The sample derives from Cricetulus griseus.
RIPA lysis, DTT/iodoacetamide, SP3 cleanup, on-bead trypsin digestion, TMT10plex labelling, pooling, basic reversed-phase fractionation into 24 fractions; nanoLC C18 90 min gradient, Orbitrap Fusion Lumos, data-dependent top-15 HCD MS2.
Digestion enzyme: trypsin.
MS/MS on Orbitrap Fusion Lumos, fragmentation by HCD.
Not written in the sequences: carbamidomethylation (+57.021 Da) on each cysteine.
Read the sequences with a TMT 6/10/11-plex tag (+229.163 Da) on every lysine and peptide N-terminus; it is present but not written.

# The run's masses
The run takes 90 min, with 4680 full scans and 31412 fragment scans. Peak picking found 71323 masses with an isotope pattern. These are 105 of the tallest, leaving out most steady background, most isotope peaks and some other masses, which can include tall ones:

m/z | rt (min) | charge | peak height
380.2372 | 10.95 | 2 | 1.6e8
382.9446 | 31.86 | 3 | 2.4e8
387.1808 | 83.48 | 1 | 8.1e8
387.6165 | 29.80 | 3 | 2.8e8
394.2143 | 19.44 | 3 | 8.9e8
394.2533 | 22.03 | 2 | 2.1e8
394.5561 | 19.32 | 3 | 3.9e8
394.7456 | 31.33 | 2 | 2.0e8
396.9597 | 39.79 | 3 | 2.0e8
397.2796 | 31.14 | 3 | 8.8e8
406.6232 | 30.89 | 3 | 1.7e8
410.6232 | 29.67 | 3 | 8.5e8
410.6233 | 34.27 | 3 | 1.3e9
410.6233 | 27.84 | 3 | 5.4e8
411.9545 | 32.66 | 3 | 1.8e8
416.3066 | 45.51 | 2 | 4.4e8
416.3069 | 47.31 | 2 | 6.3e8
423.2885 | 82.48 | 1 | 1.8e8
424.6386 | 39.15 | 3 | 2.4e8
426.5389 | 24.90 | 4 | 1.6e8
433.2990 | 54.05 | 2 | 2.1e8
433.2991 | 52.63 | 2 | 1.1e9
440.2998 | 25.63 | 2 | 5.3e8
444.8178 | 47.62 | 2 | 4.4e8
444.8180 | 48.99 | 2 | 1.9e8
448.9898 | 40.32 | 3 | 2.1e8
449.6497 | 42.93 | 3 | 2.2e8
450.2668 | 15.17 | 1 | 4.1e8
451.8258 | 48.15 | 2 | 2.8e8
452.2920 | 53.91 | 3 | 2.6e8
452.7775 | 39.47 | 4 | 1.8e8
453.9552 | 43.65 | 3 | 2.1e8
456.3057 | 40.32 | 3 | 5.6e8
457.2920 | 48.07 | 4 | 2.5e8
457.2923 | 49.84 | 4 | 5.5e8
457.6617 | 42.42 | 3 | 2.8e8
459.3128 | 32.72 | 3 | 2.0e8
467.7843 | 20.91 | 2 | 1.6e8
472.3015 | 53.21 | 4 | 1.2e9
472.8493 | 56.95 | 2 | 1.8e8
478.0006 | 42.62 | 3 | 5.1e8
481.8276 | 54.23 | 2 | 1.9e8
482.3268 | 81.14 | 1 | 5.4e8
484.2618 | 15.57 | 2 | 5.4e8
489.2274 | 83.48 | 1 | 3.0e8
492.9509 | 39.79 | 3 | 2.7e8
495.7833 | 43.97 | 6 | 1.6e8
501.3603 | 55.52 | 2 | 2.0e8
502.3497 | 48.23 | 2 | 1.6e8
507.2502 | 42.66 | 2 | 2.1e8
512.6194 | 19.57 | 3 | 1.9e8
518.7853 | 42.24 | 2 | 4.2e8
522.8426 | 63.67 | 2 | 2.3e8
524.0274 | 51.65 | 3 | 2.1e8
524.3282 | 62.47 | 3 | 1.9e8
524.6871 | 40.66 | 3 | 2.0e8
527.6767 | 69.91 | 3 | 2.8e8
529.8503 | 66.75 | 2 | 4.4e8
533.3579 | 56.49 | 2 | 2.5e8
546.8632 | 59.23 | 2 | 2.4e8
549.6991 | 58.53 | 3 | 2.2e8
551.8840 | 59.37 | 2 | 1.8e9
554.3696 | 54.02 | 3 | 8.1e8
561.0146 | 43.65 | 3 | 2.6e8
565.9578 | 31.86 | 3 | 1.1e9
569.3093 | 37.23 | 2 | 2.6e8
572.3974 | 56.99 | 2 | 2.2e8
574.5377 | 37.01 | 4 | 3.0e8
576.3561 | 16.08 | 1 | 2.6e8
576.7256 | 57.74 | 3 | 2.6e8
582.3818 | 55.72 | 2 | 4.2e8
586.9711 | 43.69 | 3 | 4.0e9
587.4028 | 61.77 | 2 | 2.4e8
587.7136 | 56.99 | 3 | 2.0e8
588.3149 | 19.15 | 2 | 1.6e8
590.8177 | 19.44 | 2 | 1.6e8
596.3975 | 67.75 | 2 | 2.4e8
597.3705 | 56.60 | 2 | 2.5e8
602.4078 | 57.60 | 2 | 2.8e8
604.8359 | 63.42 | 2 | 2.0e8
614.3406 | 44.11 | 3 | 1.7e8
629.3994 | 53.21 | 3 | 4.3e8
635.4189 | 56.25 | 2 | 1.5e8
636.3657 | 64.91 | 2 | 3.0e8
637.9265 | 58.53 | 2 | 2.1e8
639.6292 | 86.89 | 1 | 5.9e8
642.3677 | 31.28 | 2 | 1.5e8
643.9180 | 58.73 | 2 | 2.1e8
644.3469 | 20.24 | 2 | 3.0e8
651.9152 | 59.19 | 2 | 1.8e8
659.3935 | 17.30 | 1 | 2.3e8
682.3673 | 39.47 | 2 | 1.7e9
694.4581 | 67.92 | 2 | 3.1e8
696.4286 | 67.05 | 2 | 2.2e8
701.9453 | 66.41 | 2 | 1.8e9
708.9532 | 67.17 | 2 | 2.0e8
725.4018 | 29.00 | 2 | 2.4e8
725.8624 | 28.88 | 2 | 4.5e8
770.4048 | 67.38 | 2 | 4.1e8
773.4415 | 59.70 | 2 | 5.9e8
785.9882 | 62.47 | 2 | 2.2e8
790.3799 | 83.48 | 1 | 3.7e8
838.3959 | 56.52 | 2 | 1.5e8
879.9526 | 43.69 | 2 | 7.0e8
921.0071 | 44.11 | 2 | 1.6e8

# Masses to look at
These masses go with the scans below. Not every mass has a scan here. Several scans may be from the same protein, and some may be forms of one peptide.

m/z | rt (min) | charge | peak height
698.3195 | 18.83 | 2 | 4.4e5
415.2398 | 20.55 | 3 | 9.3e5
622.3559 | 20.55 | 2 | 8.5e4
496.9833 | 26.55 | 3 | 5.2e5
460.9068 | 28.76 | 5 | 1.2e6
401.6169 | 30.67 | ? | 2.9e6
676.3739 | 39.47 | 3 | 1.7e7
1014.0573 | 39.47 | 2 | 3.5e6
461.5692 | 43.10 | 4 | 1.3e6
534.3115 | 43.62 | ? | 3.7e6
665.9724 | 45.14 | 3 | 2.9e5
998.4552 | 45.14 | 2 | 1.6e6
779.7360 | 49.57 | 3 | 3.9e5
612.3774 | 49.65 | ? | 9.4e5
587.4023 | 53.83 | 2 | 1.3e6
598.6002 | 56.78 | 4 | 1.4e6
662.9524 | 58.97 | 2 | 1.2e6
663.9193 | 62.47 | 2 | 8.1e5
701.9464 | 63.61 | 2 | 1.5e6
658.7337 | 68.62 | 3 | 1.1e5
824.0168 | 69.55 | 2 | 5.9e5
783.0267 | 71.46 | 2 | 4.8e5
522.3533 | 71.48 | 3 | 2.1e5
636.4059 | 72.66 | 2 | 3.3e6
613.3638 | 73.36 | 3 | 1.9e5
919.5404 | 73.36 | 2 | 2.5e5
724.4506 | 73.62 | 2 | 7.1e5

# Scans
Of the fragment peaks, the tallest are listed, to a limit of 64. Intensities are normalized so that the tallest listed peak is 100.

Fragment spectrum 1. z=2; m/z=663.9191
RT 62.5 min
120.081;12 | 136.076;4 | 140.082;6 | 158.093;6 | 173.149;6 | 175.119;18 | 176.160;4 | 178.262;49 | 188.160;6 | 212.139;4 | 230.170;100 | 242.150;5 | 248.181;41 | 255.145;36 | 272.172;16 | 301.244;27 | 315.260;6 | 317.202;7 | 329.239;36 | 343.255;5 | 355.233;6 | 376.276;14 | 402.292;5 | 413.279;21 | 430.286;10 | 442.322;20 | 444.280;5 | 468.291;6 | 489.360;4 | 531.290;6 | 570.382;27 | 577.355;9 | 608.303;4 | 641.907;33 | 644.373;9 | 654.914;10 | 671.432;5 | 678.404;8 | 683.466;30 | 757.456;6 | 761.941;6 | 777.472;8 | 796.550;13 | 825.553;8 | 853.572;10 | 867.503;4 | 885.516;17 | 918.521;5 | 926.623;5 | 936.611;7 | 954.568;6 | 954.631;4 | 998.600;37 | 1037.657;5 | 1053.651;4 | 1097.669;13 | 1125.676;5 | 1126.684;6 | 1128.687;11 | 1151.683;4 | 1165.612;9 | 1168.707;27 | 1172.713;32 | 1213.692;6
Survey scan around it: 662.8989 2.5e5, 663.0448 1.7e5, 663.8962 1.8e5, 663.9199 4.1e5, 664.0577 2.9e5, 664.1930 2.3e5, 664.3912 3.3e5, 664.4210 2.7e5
Peaks accounted for: y1+ at 175.119, y2+ at 272.172, y5+ at 531.290, y6+ at 644.373, y7+ at 757.456, y8+ at 885.516, y9+ at 998.600, b1+ at 329.239, b2+ at 442.322, b3+ at 570.382, b4+ at 683.466, b5+ at 796.550, b6+ at 853.572, y1-NH3+ at 158.093, y2-NH3+ at 255.145, y8-H2O+ at 867.503, b7-H2O+ at 936.611, b8-H2O+ at 1037.657, a1+ at 301.244, p-H2O++ at 654.914, internal IQL at 355.233, cleaved tag at 230.170
Matches: {"VIQLLGTTPR": "99%"}

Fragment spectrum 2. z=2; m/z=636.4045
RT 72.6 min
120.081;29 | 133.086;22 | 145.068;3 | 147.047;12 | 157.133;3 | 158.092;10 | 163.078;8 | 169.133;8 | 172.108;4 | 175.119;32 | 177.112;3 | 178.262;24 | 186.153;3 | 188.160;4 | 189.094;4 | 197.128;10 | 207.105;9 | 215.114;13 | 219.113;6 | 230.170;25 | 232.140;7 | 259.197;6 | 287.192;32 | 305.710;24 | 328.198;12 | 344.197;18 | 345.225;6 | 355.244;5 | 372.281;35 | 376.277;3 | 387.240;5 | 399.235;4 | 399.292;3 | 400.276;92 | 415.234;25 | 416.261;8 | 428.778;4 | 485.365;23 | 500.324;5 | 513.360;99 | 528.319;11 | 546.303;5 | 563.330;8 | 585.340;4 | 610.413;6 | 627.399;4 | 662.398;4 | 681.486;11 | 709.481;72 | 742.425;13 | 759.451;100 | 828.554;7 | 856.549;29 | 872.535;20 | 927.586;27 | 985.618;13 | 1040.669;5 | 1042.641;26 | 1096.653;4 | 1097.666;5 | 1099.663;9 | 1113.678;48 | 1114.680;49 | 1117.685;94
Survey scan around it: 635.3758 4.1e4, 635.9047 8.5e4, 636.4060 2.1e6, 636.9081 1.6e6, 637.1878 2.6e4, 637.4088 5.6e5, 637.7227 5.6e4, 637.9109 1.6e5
Peaks accounted for: y1+ at 175.119, y2+ at 232.140, y3+ at 345.225, y4+ at 416.261, y5+ at 563.330, y6+ at 662.398, y7+ at 759.451, y8+ at 872.535, y9+ at 985.618, b1+ at 287.192, b2+ at 400.276, b3+ at 513.360, b4+ at 610.413, b5+ at 709.481, b6+ at 856.549, b7+ at 927.586, b8+ at 1040.669, y1-NH3+ at 158.092, y2-NH3+ at 215.114, y3-NH3+ at 328.198, y4-NH3+ at 399.235, y5-NH3+ at 546.303, y7-NH3+ at 742.425, a1+ at 259.197, a2+ at 372.281, a3+ at 485.365, a5+ at 681.486, a6+ at 828.554, p-H2O++ at 627.399, internal PV-CO at 169.133, internal PV at 197.128, internal FA at 219.113, internal PVF at 344.197, internal PVFA at 415.234, internal PVFAL at 528.319, internal PVFALG at 585.340, imm F at 120.081, cleaved tag at 230.170
Matches: {"GLIPVFALGR": "99%"}

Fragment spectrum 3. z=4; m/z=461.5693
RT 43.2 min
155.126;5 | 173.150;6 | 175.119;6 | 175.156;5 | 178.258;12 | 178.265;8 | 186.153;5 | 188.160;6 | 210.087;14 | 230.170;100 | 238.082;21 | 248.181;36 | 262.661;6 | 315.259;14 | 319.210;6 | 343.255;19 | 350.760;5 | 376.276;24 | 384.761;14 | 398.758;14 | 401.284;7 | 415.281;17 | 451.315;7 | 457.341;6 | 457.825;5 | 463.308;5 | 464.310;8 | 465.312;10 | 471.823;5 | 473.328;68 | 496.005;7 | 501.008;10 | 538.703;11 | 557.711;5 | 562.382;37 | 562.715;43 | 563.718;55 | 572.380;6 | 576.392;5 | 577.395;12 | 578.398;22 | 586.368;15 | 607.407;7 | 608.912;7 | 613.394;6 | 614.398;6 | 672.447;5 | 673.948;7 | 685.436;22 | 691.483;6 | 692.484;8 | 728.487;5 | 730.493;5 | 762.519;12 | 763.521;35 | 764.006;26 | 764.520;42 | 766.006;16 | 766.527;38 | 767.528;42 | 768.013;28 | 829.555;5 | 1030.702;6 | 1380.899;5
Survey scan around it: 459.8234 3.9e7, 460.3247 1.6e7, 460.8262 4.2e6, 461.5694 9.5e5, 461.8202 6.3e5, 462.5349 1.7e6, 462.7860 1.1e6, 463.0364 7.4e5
Peaks accounted for: y1+ at 376.276, y2+ at 473.328, y4++ at 451.315, y6++ at 572.380, y7+++ at 501.008, b1+ at 343.255, b2++ at 350.760, b3+ at 829.555, b3++ at 415.281, b4++ at 471.823, b4-NH3++ at 463.308, a1+ at 315.259, cleaved tag at 230.170
Matches: {"IKEIAKPK": "99%"}

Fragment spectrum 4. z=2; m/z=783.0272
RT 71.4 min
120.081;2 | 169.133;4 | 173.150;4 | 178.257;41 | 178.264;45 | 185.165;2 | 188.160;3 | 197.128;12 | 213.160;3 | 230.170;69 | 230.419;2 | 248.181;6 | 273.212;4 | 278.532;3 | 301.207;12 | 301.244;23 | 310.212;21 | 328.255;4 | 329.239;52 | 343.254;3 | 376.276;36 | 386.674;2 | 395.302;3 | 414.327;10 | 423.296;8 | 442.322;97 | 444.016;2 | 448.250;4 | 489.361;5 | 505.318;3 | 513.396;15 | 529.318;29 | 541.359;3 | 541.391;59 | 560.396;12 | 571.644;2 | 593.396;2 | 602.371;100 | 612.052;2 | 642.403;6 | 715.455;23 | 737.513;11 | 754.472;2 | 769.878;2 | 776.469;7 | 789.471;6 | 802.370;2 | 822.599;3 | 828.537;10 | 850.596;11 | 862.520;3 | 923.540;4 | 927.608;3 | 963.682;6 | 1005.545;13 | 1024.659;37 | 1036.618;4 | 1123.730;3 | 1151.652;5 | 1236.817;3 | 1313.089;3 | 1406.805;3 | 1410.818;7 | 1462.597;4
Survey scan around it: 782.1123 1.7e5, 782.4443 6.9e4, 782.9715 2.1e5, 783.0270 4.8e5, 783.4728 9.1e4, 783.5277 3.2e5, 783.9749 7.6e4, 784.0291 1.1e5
Peaks accounted for: y1+ at 376.276, y2+ at 505.318, y3+ at 602.371, y4+ at 715.455, y5+ at 828.537, y6+ at 927.608, y7+ at 1024.659, y8+ at 1123.730, y9+ at 1236.817, b1+ at 329.239, b2+ at 442.322, b3+ at 541.391, b5+ at 737.513, b6+ at 850.596, b7+ at 963.682, a1+ at 301.244, a2+ at 414.327, a3+ at 513.396, a6+ at 822.599, internal VP-CO at 169.133, internal LV-CO at 185.165, internal VP at 197.128, internal LV at 213.160, internal LVP at 310.212, internal PVLL at 423.296, cleaved tag at 230.170
Matches: {"VLVPVLLPEK": "99%"}

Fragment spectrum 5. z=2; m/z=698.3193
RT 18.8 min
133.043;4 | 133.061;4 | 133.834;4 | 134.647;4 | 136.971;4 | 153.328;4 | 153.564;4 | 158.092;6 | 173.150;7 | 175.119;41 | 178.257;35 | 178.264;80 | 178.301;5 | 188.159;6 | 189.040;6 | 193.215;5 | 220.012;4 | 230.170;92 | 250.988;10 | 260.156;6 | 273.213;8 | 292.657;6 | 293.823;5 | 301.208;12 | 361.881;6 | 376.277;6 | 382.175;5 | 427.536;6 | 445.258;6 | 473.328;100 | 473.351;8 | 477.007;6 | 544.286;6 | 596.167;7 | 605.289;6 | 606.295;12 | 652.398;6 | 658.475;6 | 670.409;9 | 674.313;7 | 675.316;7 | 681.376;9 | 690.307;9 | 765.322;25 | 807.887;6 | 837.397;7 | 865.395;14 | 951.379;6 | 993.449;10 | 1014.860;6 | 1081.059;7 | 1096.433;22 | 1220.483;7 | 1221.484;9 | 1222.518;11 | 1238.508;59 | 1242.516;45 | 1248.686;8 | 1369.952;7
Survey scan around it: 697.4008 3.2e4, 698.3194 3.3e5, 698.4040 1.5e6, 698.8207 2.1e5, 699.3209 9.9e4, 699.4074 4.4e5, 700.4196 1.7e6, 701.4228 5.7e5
Peaks accounted for: y1+ at 175.119, y7+ at 951.379, b1+ at 301.208, b3+ at 445.258, b4+ at 605.289, b5+ at 765.322, y1-NH3+ at 158.092, a1+ at 273.213, imm C(cam) at 133.043, cleaved tag at 230.170
Matches: {"ASGCCVQNDR": "70%", "none of these": "30%"}

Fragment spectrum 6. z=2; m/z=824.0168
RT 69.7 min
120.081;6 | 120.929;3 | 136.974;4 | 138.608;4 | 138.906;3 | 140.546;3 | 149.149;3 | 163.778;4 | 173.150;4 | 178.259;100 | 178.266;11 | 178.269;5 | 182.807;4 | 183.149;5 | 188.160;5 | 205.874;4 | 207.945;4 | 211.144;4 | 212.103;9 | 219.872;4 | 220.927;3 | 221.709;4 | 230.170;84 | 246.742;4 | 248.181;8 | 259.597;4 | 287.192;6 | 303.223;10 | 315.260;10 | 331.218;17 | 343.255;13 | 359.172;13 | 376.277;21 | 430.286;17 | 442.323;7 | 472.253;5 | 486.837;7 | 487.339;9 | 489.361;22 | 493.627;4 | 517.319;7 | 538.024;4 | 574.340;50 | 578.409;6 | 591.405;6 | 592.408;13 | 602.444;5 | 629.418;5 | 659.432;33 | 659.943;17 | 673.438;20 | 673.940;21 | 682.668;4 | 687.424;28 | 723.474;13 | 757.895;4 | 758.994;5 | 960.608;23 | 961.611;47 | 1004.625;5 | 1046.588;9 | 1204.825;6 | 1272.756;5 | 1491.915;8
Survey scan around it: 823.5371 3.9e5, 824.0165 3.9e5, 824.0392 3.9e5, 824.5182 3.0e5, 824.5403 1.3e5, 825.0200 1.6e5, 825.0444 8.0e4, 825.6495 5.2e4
Peaks accounted for: y1+ at 376.277, y2+ at 489.361, y3+ at 602.444, y6+ at 960.608, b1+ at 331.218, b2+ at 430.286, b3+ at 517.319, b4+ at 574.340, b5+ at 687.424, a1+ at 303.223, a5+ at 659.432, internal PNF at 359.172, internal IPNF at 472.253, imm F at 120.081, cleaved tag at 230.170
Matches: {"TVSGIPNFILK": "99%"}

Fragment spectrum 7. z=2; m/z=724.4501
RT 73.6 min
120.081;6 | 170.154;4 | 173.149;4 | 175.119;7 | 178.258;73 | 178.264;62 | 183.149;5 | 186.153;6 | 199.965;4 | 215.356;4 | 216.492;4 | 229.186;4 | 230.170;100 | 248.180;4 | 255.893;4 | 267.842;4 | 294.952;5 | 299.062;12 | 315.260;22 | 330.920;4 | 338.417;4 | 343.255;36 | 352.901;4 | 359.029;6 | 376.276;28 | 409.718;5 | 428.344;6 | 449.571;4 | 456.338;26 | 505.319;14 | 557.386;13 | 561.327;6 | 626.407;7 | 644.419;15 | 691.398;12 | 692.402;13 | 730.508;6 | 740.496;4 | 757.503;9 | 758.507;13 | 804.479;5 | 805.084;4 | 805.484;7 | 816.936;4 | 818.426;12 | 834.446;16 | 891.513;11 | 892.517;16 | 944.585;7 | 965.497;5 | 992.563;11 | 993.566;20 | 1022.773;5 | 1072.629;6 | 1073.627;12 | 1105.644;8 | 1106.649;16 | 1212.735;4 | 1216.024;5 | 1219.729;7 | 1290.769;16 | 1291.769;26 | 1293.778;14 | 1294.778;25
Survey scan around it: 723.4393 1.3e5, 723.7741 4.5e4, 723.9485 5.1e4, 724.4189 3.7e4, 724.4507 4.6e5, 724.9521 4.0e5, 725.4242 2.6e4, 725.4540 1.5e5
Peaks accounted for: y1+ at 376.276, y2+ at 505.319, y3+ at 691.398, y4+ at 804.479, y5+ at 891.513, y6+ at 992.563, y7+ at 1105.644, b1+ at 343.255, b2+ at 456.338, b3+ at 557.386, b4+ at 644.419, b5+ at 757.503, b7+ at 1072.629, b4-H2O+ at 626.407, a1+ at 315.260, a2+ at 428.344, cleaved tag at 230.170
Matches: {"LLTSLWEK": "99%"}

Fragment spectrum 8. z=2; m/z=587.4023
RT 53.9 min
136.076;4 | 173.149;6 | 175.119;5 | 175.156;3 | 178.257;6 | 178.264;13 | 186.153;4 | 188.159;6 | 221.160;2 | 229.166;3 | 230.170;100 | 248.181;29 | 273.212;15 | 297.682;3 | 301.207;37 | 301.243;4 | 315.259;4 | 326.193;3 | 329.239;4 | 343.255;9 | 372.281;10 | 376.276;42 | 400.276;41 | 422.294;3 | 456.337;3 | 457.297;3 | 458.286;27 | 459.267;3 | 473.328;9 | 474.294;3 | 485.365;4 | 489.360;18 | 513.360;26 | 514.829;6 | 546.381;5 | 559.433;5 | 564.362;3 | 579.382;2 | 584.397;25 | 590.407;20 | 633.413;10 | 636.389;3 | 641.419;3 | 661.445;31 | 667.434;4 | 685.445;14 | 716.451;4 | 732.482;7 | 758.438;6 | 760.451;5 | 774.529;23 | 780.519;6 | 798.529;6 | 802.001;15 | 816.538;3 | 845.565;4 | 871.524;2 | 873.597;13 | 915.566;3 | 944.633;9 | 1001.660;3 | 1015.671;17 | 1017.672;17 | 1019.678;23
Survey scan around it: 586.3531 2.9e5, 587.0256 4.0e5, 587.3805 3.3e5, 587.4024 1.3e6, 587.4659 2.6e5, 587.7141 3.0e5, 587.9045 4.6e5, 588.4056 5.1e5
Peaks accounted for: y1+ at 376.276, y2+ at 489.360, y3+ at 590.407, y4+ at 661.445, y5+ at 774.529, y6+ at 873.597, b1+ at 301.207, b2+ at 400.276, b3+ at 513.360, b4+ at 584.397, b5+ at 685.445, b6+ at 798.529, b5-H2O+ at 667.434, b6-H2O+ at 780.519, a1+ at 273.212, a2+ at 372.281, a3+ at 485.365, cleaved tag at 230.170
Matches: {"AVIATLK": "70%", "AVIATIK": "25%"}
I/L variants: identical fragment masses.
Likely interfering peptide: VNKDIVSGLK [z=3] - y3+ at 546.381, y4+ at 633.413, y5+ at 732.482, y6+ at 845.565, b4+ at 915.566

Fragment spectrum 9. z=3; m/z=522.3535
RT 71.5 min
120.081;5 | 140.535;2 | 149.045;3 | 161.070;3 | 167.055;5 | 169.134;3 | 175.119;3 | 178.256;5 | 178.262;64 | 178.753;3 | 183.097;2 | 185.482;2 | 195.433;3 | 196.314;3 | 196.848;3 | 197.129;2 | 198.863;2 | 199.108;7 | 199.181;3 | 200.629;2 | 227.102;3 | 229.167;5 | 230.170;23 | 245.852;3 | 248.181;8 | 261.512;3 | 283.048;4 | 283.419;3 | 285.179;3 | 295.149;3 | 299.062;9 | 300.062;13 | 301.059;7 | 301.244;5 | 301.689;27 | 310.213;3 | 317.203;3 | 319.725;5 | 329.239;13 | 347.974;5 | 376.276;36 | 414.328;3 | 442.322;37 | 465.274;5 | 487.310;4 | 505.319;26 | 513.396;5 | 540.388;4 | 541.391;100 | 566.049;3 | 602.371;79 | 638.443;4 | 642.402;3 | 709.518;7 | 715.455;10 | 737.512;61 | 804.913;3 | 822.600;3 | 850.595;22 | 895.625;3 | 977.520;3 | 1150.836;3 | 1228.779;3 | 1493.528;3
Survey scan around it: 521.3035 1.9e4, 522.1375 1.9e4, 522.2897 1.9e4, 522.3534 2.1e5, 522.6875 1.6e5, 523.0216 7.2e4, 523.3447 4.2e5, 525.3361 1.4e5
Same neutral mass as scan 4, at another charge and at about the same time. Shared peaks include scan 4's b2+, b3+, b5+, b6+, y1+, y2+, y3+ and y4+.
Peaks accounted for: y1+ at 376.276, y2+ at 505.319, y3+ at 602.371, y3++ at 301.689, y4+ at 715.455, b1+ at 329.239, b2+ at 442.322, b3+ at 541.391, b4+ at 638.443, b5+ at 737.512, b6+ at 850.595, y2-H2O+ at 487.310, a1+ at 301.244, a2+ at 414.328, a3+ at 513.396, a5+ at 709.518, a6+ at 822.600, internal VP-CO at 169.134, internal VP at 197.129, internal PE-CO at 199.108, internal PE at 227.102, internal LVP at 310.213, cleaved tag at 230.170
Matches: {"VLVPVLLPEK": "99%"}

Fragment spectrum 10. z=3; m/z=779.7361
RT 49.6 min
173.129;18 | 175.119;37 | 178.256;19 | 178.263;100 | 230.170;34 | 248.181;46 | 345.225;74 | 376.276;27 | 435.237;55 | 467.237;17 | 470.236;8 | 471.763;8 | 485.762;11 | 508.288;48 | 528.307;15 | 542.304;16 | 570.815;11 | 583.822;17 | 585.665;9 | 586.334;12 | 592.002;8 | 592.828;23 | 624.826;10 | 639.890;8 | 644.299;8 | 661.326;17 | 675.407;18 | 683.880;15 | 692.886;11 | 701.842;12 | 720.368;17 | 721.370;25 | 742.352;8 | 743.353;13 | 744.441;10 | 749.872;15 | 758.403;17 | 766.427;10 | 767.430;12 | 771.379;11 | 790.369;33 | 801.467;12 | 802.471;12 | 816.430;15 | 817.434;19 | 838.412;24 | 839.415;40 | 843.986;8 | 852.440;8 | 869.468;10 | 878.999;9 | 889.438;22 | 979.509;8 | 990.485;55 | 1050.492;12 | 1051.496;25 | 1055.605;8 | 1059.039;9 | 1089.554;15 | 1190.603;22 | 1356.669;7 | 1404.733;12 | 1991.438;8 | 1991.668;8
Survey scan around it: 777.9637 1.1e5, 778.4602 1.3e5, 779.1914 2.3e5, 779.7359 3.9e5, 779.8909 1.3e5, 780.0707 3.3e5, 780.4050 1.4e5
Peaks accounted for: y1+ at 175.119, y3+ at 345.225, y6+ at 661.326, y7+ at 790.369, y8+ at 889.438, y9+ at 990.485, y10+ at 1089.554, y11+ at 1190.603, y13+ at 1404.733, b6++ at 467.237, b9++ at 624.826, y6-NH3+ at 644.299, b6-CH4SO+ at 869.468, p-CH4SO+++ at 758.403, cleaved tag at 230.170
Matches: {"M(ox)RPSTDTLTVTVENSDGLR": "99%"}

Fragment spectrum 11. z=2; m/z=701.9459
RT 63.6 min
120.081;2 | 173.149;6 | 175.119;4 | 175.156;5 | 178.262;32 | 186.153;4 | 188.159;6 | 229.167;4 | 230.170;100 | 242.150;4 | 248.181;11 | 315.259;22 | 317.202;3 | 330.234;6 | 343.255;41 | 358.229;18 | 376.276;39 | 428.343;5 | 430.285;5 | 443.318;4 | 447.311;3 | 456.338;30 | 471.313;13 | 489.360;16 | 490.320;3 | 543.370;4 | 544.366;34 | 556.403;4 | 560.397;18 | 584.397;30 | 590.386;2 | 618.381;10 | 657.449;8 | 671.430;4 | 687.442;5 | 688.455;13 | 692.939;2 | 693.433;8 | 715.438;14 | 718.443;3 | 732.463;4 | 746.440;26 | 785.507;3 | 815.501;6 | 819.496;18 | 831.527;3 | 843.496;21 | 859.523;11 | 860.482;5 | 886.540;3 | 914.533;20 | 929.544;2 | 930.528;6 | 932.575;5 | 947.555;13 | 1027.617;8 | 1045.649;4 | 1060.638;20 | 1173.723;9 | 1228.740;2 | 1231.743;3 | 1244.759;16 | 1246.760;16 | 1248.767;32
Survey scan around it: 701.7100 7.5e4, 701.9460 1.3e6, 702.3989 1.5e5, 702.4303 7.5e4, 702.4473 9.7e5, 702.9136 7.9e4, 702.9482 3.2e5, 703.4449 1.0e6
Peaks accounted for: y1+ at 376.276, y2+ at 489.360, y3+ at 560.397, y4+ at 688.455, y5+ at 819.496, y6+ at 947.555, y7+ at 1060.638, b1+ at 343.255, b2+ at 456.338, b3+ at 584.397, b4+ at 715.438, b5+ at 843.496, b6+ at 914.533, b7+ at 1027.617, y3-NH3+ at 543.370, y4-NH3+ at 671.430, y6-NH3+ at 930.528, a1+ at 315.259, a2+ at 428.343, a3+ at 556.403, a4+ at 687.442, a5+ at 815.501, a6+ at 886.540, p-H2O++ at 692.939, p-NH3++ at 693.433, internal LQ at 242.150, cleaved tag at 230.170
Matches: {"LLQMQALK": "98%"}

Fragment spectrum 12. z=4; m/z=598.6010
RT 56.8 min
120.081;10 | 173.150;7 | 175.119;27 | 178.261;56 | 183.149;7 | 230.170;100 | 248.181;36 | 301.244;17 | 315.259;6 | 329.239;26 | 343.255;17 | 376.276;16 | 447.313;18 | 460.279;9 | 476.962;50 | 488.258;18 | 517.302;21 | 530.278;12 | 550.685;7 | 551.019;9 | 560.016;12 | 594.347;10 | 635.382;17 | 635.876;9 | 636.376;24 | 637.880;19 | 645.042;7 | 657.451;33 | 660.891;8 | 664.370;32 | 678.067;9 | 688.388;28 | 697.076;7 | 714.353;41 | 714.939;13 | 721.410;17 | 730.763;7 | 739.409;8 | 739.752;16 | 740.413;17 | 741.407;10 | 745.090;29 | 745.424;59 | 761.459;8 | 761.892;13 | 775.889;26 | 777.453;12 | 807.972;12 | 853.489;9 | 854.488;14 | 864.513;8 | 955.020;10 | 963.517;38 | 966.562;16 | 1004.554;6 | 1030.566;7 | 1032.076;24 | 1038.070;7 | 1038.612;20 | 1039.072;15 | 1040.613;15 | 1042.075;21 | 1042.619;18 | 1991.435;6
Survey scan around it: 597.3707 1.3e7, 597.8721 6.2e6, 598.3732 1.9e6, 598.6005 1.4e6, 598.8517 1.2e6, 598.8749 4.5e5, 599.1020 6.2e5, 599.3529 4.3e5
Peaks accounted for: y1+ at 175.119, y4+ at 488.258, y6+ at 714.353, y8++ at 714.939, y8+++ at 476.962, y10++ at 807.972, y11++ at 864.513, y13++ at 966.562, y14++ at 1032.076, y14+++ at 688.388, b1+ at 329.239, b2+ at 460.279, b3+ at 517.302, b4+ at 664.370, b5+ at 777.453, b7+ at 963.517, b8++ at 660.891, b9+++ at 560.016, b11+++ at 635.382, b12+++ at 678.067, b13+++ at 697.076, a1+ at 301.244, a4+ at 636.376, p-NH3++++ at 594.347, imm F at 120.081, cleaved tag at 230.170
Matches: {"VMGFLADKKPEQGQR": "99%"}

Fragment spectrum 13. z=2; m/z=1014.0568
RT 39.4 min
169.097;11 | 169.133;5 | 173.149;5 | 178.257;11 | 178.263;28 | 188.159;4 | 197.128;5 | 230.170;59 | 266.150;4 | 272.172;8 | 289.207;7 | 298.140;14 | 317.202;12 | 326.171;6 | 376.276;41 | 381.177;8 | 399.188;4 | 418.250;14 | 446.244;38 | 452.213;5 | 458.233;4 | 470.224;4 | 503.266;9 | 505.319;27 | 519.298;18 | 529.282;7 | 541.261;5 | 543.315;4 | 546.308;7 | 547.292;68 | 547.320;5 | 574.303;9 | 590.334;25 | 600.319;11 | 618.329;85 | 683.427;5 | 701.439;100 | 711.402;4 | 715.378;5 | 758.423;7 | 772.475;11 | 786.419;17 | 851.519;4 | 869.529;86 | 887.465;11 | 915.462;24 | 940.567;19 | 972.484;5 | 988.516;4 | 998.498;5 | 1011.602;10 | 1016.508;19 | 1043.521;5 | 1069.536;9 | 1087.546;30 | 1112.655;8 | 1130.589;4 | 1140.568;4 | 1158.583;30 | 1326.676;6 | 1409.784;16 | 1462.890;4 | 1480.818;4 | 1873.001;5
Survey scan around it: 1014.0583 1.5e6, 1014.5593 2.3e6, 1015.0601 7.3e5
Peaks accounted for: y1+ at 376.276, y2+ at 505.319, y4+ at 701.439, y5+ at 772.475, y6+ at 869.529, y7+ at 940.567, y8+ at 1011.602, y9+ at 1112.655, y12+ at 1409.784, y13+ at 1480.818, b1+ at 317.202, b2+ at 446.244, b3+ at 547.292, b4+ at 618.329, b5+ at 715.378, b6+ at 786.419, b7+ at 915.462, b8+ at 1016.508, b9+ at 1087.546, b10+ at 1158.583, b12+ at 1326.676, y4-H2O+ at 683.427, y6-H2O+ at 851.519, b3-H2O+ at 529.282, b4-H2O+ at 600.319, b8-H2O+ at 998.498, b9-H2O+ at 1069.536, b10-H2O+ at 1140.568, a1+ at 289.207, a2+ at 418.250, a3+ at 519.298, a4+ at 590.334, a6+ at 758.423, a7+ at 887.465, a8+ at 988.516, a10+ at 1130.589, internal AP at 169.097, internal PV-CO at 169.133, internal PV at 197.128, internal PAP at 266.150, internal PAE at 298.140, internal PVE at 326.171, internal ETAP at 399.188, internal PAETA at 470.224, internal PAETAA at 541.261, cleaved tag at 230.170
Matches: {"SETAPAETAAPAPVEK": "99%"}

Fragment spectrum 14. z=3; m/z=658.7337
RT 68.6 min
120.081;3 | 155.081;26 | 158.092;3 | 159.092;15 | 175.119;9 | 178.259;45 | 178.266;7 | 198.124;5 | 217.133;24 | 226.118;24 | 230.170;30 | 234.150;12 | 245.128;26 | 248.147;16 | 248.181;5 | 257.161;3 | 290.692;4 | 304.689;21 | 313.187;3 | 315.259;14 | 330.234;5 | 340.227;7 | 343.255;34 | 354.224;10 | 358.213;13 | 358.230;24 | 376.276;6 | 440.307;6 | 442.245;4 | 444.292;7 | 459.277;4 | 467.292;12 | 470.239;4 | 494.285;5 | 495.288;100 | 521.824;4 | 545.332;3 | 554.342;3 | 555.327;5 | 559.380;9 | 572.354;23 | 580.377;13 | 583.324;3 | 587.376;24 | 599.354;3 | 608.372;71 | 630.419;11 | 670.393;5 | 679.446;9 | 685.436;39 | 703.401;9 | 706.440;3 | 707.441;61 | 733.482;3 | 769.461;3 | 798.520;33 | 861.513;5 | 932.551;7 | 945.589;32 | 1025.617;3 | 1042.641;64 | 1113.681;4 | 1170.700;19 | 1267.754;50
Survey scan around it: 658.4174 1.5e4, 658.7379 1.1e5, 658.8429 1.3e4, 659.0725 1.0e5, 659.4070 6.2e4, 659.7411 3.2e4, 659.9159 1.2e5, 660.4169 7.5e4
Peaks accounted for: y1+ at 175.119, y4+ at 444.292, y5+ at 572.354, y6+ at 685.436, y7+ at 798.520, y8+ at 945.589, y9+ at 1042.641, y9++ at 521.824, y10+ at 1113.681, y11+ at 1170.700, y12+ at 1267.754, b1+ at 358.230, b2+ at 495.288, b2++ at 248.147, b3+ at 608.372, b3++ at 304.689, b4+ at 707.441, b4++ at 354.224, b6+ at 861.513, b7+ at 932.551, y1-NH3+ at 158.092, y2-NH3+ at 257.161, y5-NH3+ at 555.327, y9-NH3+ at 1025.617, a1+ at 330.234, a2+ at 467.292, a3+ at 580.377, a4+ at 679.446, internal PG at 155.081, internal PF-CO at 217.133, internal PGA at 226.118, internal PF at 245.128, internal LQA at 313.187, internal PFL at 358.213, internal PGAPF at 470.239, internal PGAPFL at 583.324, internal PFLLQ at 599.354, internal PFLLQA at 670.393, imm F at 120.081, cleaved tag at 230.170
Matches: {"QHLVPGAPFLLQAVVR": "99%"}

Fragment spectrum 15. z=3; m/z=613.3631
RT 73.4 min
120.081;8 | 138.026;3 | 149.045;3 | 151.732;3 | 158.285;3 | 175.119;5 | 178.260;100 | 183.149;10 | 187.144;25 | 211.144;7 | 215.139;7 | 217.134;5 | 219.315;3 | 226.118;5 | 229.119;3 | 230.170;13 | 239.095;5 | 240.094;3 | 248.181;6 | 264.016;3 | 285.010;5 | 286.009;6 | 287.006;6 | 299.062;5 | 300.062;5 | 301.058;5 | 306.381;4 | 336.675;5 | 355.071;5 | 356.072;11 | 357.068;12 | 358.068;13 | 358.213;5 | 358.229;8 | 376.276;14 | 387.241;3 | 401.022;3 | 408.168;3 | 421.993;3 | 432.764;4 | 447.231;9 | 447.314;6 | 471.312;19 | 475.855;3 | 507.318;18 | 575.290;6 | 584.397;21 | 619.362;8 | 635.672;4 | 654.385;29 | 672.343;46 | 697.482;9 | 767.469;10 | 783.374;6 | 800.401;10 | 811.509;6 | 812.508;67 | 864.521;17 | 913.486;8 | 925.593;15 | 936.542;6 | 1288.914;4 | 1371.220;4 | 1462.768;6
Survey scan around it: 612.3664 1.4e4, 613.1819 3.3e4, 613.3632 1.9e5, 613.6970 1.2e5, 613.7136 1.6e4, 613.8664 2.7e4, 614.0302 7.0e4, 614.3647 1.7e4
Peaks accounted for: y1+ at 175.119, y4+ at 447.231, y5+ at 575.290, y6+ at 672.343, y6++ at 336.675, y7+ at 800.401, y8+ at 913.486, b1+ at 358.229, b2+ at 471.312, b3+ at 584.397, b4+ at 697.482, b5+ at 812.508, b6+ at 925.593, y7-NH3+ at 783.374, cleaved tag at 230.170
Matches: {"QLLLDILQPQQSGR": "99%"}

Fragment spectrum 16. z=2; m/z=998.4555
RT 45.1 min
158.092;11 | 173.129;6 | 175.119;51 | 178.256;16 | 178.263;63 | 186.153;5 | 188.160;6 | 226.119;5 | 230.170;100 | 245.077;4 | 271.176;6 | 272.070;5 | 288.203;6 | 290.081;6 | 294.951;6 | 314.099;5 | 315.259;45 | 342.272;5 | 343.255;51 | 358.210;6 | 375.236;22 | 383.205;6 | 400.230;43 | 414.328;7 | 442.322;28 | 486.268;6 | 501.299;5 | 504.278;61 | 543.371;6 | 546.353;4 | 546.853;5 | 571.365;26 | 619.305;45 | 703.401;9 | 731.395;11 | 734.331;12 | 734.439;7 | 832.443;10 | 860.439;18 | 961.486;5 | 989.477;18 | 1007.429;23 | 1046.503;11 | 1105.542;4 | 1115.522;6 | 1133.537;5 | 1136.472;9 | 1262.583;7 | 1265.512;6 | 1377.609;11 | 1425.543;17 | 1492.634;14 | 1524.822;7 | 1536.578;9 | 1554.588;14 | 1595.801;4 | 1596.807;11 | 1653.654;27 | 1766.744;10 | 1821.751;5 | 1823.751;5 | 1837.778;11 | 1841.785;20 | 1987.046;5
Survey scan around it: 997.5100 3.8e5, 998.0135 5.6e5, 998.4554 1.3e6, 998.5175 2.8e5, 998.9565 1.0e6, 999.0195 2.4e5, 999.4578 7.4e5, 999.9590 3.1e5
Peaks accounted for: y1+ at 175.119, y2+ at 288.203, y3+ at 375.236, y4+ at 504.278, y5+ at 619.305, y6+ at 734.331, y9+ at 1007.429, y10+ at 1136.472, y11+ at 1265.512, y12+ at 1425.543, y13+ at 1554.588, y14+ at 1653.654, b1+ at 343.255, b2+ at 442.322, b3+ at 571.365, b4+ at 731.395, b5+ at 860.439, b6+ at 989.477, b7+ at 1046.503, b8+ at 1133.537, b9+ at 1262.583, b10+ at 1377.609, b11+ at 1492.634, y1-NH3+ at 158.092, y2-NH3+ at 271.176, y3-NH3+ at 358.210, y4-H2O+ at 486.268, y13-H2O+ at 1536.578, b8-H2O+ at 1115.522, a1+ at 315.259, a2+ at 414.328, a3+ at 543.371, a4+ at 703.401, a5+ at 832.443, a6+ at 961.486, a8+ at 1105.542, internal ED at 245.077, internal EC-H2O at 272.070, internal EC at 290.081, cleaved tag at 230.170
Matches: {"IVECEEGSEDDESLR": "99%"}

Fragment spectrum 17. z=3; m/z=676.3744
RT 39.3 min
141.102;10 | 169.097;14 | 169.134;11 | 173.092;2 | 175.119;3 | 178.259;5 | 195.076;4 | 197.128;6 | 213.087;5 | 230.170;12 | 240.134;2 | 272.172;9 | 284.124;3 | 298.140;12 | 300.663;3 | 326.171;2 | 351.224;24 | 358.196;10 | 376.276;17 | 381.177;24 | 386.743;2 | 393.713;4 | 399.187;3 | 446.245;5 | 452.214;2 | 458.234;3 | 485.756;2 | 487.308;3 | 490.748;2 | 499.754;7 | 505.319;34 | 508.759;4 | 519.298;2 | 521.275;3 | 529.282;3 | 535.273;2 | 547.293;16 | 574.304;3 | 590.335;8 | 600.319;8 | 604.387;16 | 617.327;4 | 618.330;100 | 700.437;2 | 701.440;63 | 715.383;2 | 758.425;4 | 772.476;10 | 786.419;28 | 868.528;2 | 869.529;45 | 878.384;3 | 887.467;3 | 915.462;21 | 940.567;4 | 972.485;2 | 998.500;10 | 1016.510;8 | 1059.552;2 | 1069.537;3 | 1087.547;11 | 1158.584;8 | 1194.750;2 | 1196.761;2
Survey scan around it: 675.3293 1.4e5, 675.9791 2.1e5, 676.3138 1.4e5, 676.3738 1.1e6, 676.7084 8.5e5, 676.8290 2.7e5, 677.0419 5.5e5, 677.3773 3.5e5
The same neutral mass as scan 13, in a different charge state and at about the same time. The peaks in common include that scan's b9+, b10+, y1+, y2+, y4+, y5+, y6+ and y7+.
Peaks accounted for: y1+ at 376.276, y2+ at 505.319, y3+ at 604.387, y4+ at 701.440, y4++ at 351.224, y5+ at 772.476, y5++ at 386.743, y6+ at 869.529, y7+ at 940.567, b2+ at 446.245, b3+ at 547.293, b4+ at 618.330, b5+ at 715.383, b6+ at 786.419, b7+ at 915.462, b8+ at 1016.510, b9+ at 1087.547, b10+ at 1158.584, y2-H2O+ at 487.308, b3-H2O+ at 529.282, b4-H2O+ at 600.319, b8-H2O+ at 998.500, b9-H2O+ at 1069.537, a3+ at 519.298, a4+ at 590.335, a6+ at 758.425, a7+ at 887.467, a9+ at 1059.552, internal AP-CO at 141.102, internal AP at 169.097, internal PV-CO at 169.134, internal TA at 173.092, internal PV at 197.128, internal APA at 240.134, internal PAE at 298.140, internal PVE at 326.171, internal ETAP at 399.187, cleaved tag at 230.170
Matches: {"SETAPAETAAPAPVEK": "99%"}

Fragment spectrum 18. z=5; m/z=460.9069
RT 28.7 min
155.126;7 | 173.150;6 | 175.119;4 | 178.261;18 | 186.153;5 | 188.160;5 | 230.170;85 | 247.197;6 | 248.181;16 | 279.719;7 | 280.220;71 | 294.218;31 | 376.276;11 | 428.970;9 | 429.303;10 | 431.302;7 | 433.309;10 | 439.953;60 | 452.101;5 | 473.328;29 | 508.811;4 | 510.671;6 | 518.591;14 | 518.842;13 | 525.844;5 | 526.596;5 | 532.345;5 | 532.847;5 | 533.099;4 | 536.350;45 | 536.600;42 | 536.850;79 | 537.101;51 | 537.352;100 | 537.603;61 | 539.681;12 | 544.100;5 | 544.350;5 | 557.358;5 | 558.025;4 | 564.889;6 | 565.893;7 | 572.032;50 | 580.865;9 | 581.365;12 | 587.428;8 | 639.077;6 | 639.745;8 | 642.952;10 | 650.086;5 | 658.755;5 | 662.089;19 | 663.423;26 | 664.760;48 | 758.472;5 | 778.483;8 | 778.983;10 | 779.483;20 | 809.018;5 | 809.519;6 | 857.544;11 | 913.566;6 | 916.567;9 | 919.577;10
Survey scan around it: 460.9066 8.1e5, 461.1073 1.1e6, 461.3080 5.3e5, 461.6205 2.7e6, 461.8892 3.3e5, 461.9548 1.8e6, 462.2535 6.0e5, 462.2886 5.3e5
Peaks accounted for: y1+ at 376.276, y2+ at 473.328, y5++ at 642.952, y5+++ at 428.970, y8+++ at 510.671, y9++ at 809.018, y9+++ at 539.681, y10++ at 857.544, y10+++ at 572.032, b1+ at 587.428, b1++ at 294.218, b6++ at 508.811, cleaved tag at 230.170, y5+++ isotope at 429.303, y9++ isotope at 809.519
Matches: {"KPSGSTPKKPK": "99%"}

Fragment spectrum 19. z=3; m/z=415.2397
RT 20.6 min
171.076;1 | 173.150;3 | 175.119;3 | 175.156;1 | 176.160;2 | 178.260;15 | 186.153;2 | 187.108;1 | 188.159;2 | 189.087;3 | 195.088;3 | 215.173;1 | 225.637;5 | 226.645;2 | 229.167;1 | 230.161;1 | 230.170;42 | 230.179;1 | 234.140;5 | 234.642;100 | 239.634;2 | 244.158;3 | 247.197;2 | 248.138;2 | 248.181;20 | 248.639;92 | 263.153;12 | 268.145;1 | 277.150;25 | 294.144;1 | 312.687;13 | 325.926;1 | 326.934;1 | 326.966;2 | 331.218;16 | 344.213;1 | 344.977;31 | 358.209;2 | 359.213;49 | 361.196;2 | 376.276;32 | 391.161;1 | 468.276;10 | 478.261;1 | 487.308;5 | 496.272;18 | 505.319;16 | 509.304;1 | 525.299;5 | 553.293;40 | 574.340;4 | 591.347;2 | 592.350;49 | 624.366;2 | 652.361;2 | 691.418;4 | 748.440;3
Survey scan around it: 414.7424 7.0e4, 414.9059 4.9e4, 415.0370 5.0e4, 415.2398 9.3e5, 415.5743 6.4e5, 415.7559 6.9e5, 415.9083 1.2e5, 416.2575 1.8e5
Peaks accounted for: y1+ at 376.276, y2+ at 505.319, y3+ at 592.350, y4+ at 691.418, y5+ at 748.440, b1+ at 359.213, b2+ at 496.272, b2++ at 248.639, b3+ at 553.293, b3++ at 277.150, b4+ at 652.361, y2-H2O+ at 487.308, y2-H2O++ at 244.158, y3-H2O+ at 574.340, b2-H2O+ at 478.261, b2-H2O++ at 239.634, b3-H2O++ at 268.145, b5-H2O++ at 361.196, a1+ at 331.218, a2+ at 468.276, a3+ at 525.299, a4+ at 624.366, internal VS at 187.108, internal HG at 195.088, cleaved tag at 230.170
Matches: {"EHGVSEK": "99%"}

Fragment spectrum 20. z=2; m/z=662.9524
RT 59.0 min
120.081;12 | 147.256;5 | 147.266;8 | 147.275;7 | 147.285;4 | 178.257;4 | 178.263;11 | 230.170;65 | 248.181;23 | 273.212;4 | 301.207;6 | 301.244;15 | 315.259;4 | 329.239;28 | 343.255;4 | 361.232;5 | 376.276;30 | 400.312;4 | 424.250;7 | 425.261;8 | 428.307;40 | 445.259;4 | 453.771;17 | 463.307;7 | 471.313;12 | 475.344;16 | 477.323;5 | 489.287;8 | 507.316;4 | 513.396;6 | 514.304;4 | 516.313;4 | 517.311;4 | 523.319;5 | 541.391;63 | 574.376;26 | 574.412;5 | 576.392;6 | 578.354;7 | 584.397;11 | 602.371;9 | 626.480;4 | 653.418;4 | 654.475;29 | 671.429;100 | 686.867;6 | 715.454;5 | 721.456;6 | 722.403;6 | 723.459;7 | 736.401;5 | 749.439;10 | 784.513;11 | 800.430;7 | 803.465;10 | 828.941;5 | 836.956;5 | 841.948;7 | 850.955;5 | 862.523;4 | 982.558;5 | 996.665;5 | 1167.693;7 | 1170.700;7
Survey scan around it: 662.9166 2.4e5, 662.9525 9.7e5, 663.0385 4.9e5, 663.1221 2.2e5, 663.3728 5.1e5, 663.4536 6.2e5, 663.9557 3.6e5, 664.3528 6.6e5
Peaks accounted for: y1+ at 376.276, y2+ at 477.323, y3+ at 574.376, y4+ at 671.429, y5+ at 784.513, y7+ at 996.665, b1+ at 329.239, b2+ at 428.307, b3+ at 541.391, b4+ at 654.475, y4-H2O+ at 653.418, a1+ at 301.244, a2+ at 400.312, a3+ at 513.396, a4+ at 626.480, cleaved tag at 230.170
Matches: {"VVLLPPTK": "99%"}

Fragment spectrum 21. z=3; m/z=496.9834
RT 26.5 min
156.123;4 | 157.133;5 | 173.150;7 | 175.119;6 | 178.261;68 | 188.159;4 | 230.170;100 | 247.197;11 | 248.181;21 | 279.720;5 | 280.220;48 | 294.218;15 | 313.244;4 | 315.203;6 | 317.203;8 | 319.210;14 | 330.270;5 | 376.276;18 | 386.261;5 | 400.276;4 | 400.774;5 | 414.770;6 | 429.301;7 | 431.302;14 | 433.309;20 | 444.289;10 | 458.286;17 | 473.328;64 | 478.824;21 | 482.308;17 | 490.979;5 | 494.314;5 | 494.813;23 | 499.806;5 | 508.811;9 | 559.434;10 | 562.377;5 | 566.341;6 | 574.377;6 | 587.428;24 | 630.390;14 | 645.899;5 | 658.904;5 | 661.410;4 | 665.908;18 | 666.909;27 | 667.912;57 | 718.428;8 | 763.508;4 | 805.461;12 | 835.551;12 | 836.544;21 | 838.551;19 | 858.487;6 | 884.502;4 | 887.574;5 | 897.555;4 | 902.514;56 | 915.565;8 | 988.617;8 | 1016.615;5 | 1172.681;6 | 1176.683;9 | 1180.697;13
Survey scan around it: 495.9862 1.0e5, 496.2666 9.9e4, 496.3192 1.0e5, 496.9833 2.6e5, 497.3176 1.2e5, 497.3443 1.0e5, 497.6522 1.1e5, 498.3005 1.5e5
Compared with scan 18, the neutral mass is about 811.57 Da lighter. Recurring here: that scan's b1+, b1++, b6++, y1+ and y2+.
Peaks accounted for: y1+ at 376.276, y2+ at 473.328, y3+ at 574.377, y4+ at 661.410, y5+ at 718.428, y6+ at 805.461, y7+ at 902.514, b1+ at 587.428, b1++ at 294.218, b3++ at 386.261, b4++ at 414.770, b5+ at 915.565, b5++ at 458.286, b6+ at 1016.615, b6++ at 508.811, y7-H2O+ at 884.502, b5-H2O+ at 897.555, b6-H2O++ at 499.806, a1+ at 559.434, a5+ at 887.574, a6+ at 988.617, p-H2O+++ at 490.979, cleaved tag at 230.170
Matches: {"KPSGSTPK": "99%"}

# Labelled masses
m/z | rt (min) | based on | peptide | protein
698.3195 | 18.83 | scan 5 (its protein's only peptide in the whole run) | ASGCCVQNDR (uncertain) | Rhbdf2, if the peptide is right (rests on one peptide)
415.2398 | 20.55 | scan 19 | EHGVSEK | Focad
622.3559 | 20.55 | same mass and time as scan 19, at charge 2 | EHGVSEK | Focad
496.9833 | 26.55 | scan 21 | KPSGSTPK | Histone H1.5-like protein (A0A061IB71)
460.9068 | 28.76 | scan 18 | KPSGSTPKKPK | Histone H1.5-like protein (A0A061IB71)
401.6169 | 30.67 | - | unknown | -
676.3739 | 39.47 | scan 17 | SETAPAETAAPAPVEK | Histone H1.5-like protein (A0A061IB71)
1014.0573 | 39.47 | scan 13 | SETAPAETAAPAPVEK | Histone H1.5-like protein (A0A061IB71)
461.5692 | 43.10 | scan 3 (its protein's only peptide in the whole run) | IKEIAKPK | Prolyl 4-hydroxylase subunit alpha-2 (G3H565) (rests on one peptide)
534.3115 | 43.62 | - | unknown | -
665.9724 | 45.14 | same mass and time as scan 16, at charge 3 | IVECEEGSEDDESLR | Cpsf3
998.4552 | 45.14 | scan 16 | IVECEEGSEDDESLR | Cpsf3
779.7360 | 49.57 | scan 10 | M(ox)RPSTDTLTVTVENSDGLR | C4a
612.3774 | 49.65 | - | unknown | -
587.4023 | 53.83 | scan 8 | AVIATLK (I or L uncertain) | Integrator complex subunit 1 (A0A061I5S7)
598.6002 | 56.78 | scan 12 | VMGFLADKKPEQGQR | Cpsf3
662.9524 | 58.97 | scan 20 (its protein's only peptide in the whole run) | VVLLPPTK | Sipa1 (rests on one peptide)
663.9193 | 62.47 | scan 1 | VIQLLGTTPR | Focad
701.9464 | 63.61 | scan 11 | LLQMQALK | Focad
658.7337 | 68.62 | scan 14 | QHLVPGAPFLLQAVVR | C4a
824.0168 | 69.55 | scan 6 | TVSGIPNFILK | Focad
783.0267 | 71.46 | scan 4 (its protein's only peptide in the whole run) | VLVPVLLPEK | MPDU1 (rests on one peptide)
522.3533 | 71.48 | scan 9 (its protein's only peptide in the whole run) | VLVPVLLPEK | MPDU1 (rests on one peptide)
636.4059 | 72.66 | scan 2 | GLIPVFALGR | Cpsf3
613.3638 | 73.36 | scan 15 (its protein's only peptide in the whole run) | QLLLDILQPQQSGR | Phkb (rests on one peptide)
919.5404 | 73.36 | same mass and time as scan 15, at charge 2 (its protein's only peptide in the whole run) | QLLLDILQPQQSGR | Phkb (rests on one peptide)
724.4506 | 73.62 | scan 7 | LLTSLWEK | Focad

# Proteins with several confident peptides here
- Scans 1, 6, 7, 11 and 19: 5 peptides of Focadhesin (Focad, A0A8C2MMF3). These scans cover residues 31-37, 108-115, 529-538, 546-553 and 806-816 of its 1798 residues.
- Scans 2, 12 and 16: 3 peptides of Cleavage and polyadenylation specificity factor subunit 3 (Cpsf3, A0A8C2LYA8). These scans cover residues 236-245, 466-480 and 652-666 of its 684 residues.
- Scans 10 and 14: 2 peptides of Complement C4-A isoform X2 (C4a, A0A8C2MLA8). These scans cover residues 165-183 and 374-389 of its 1735 residues.
- Scans 13, 17, 18 and 21: 3 peptides of Histone H1.5-like protein (H671_3g10589, A0A061IB71). These scans cover residues 2-17 and 130-140 of its 237 residues.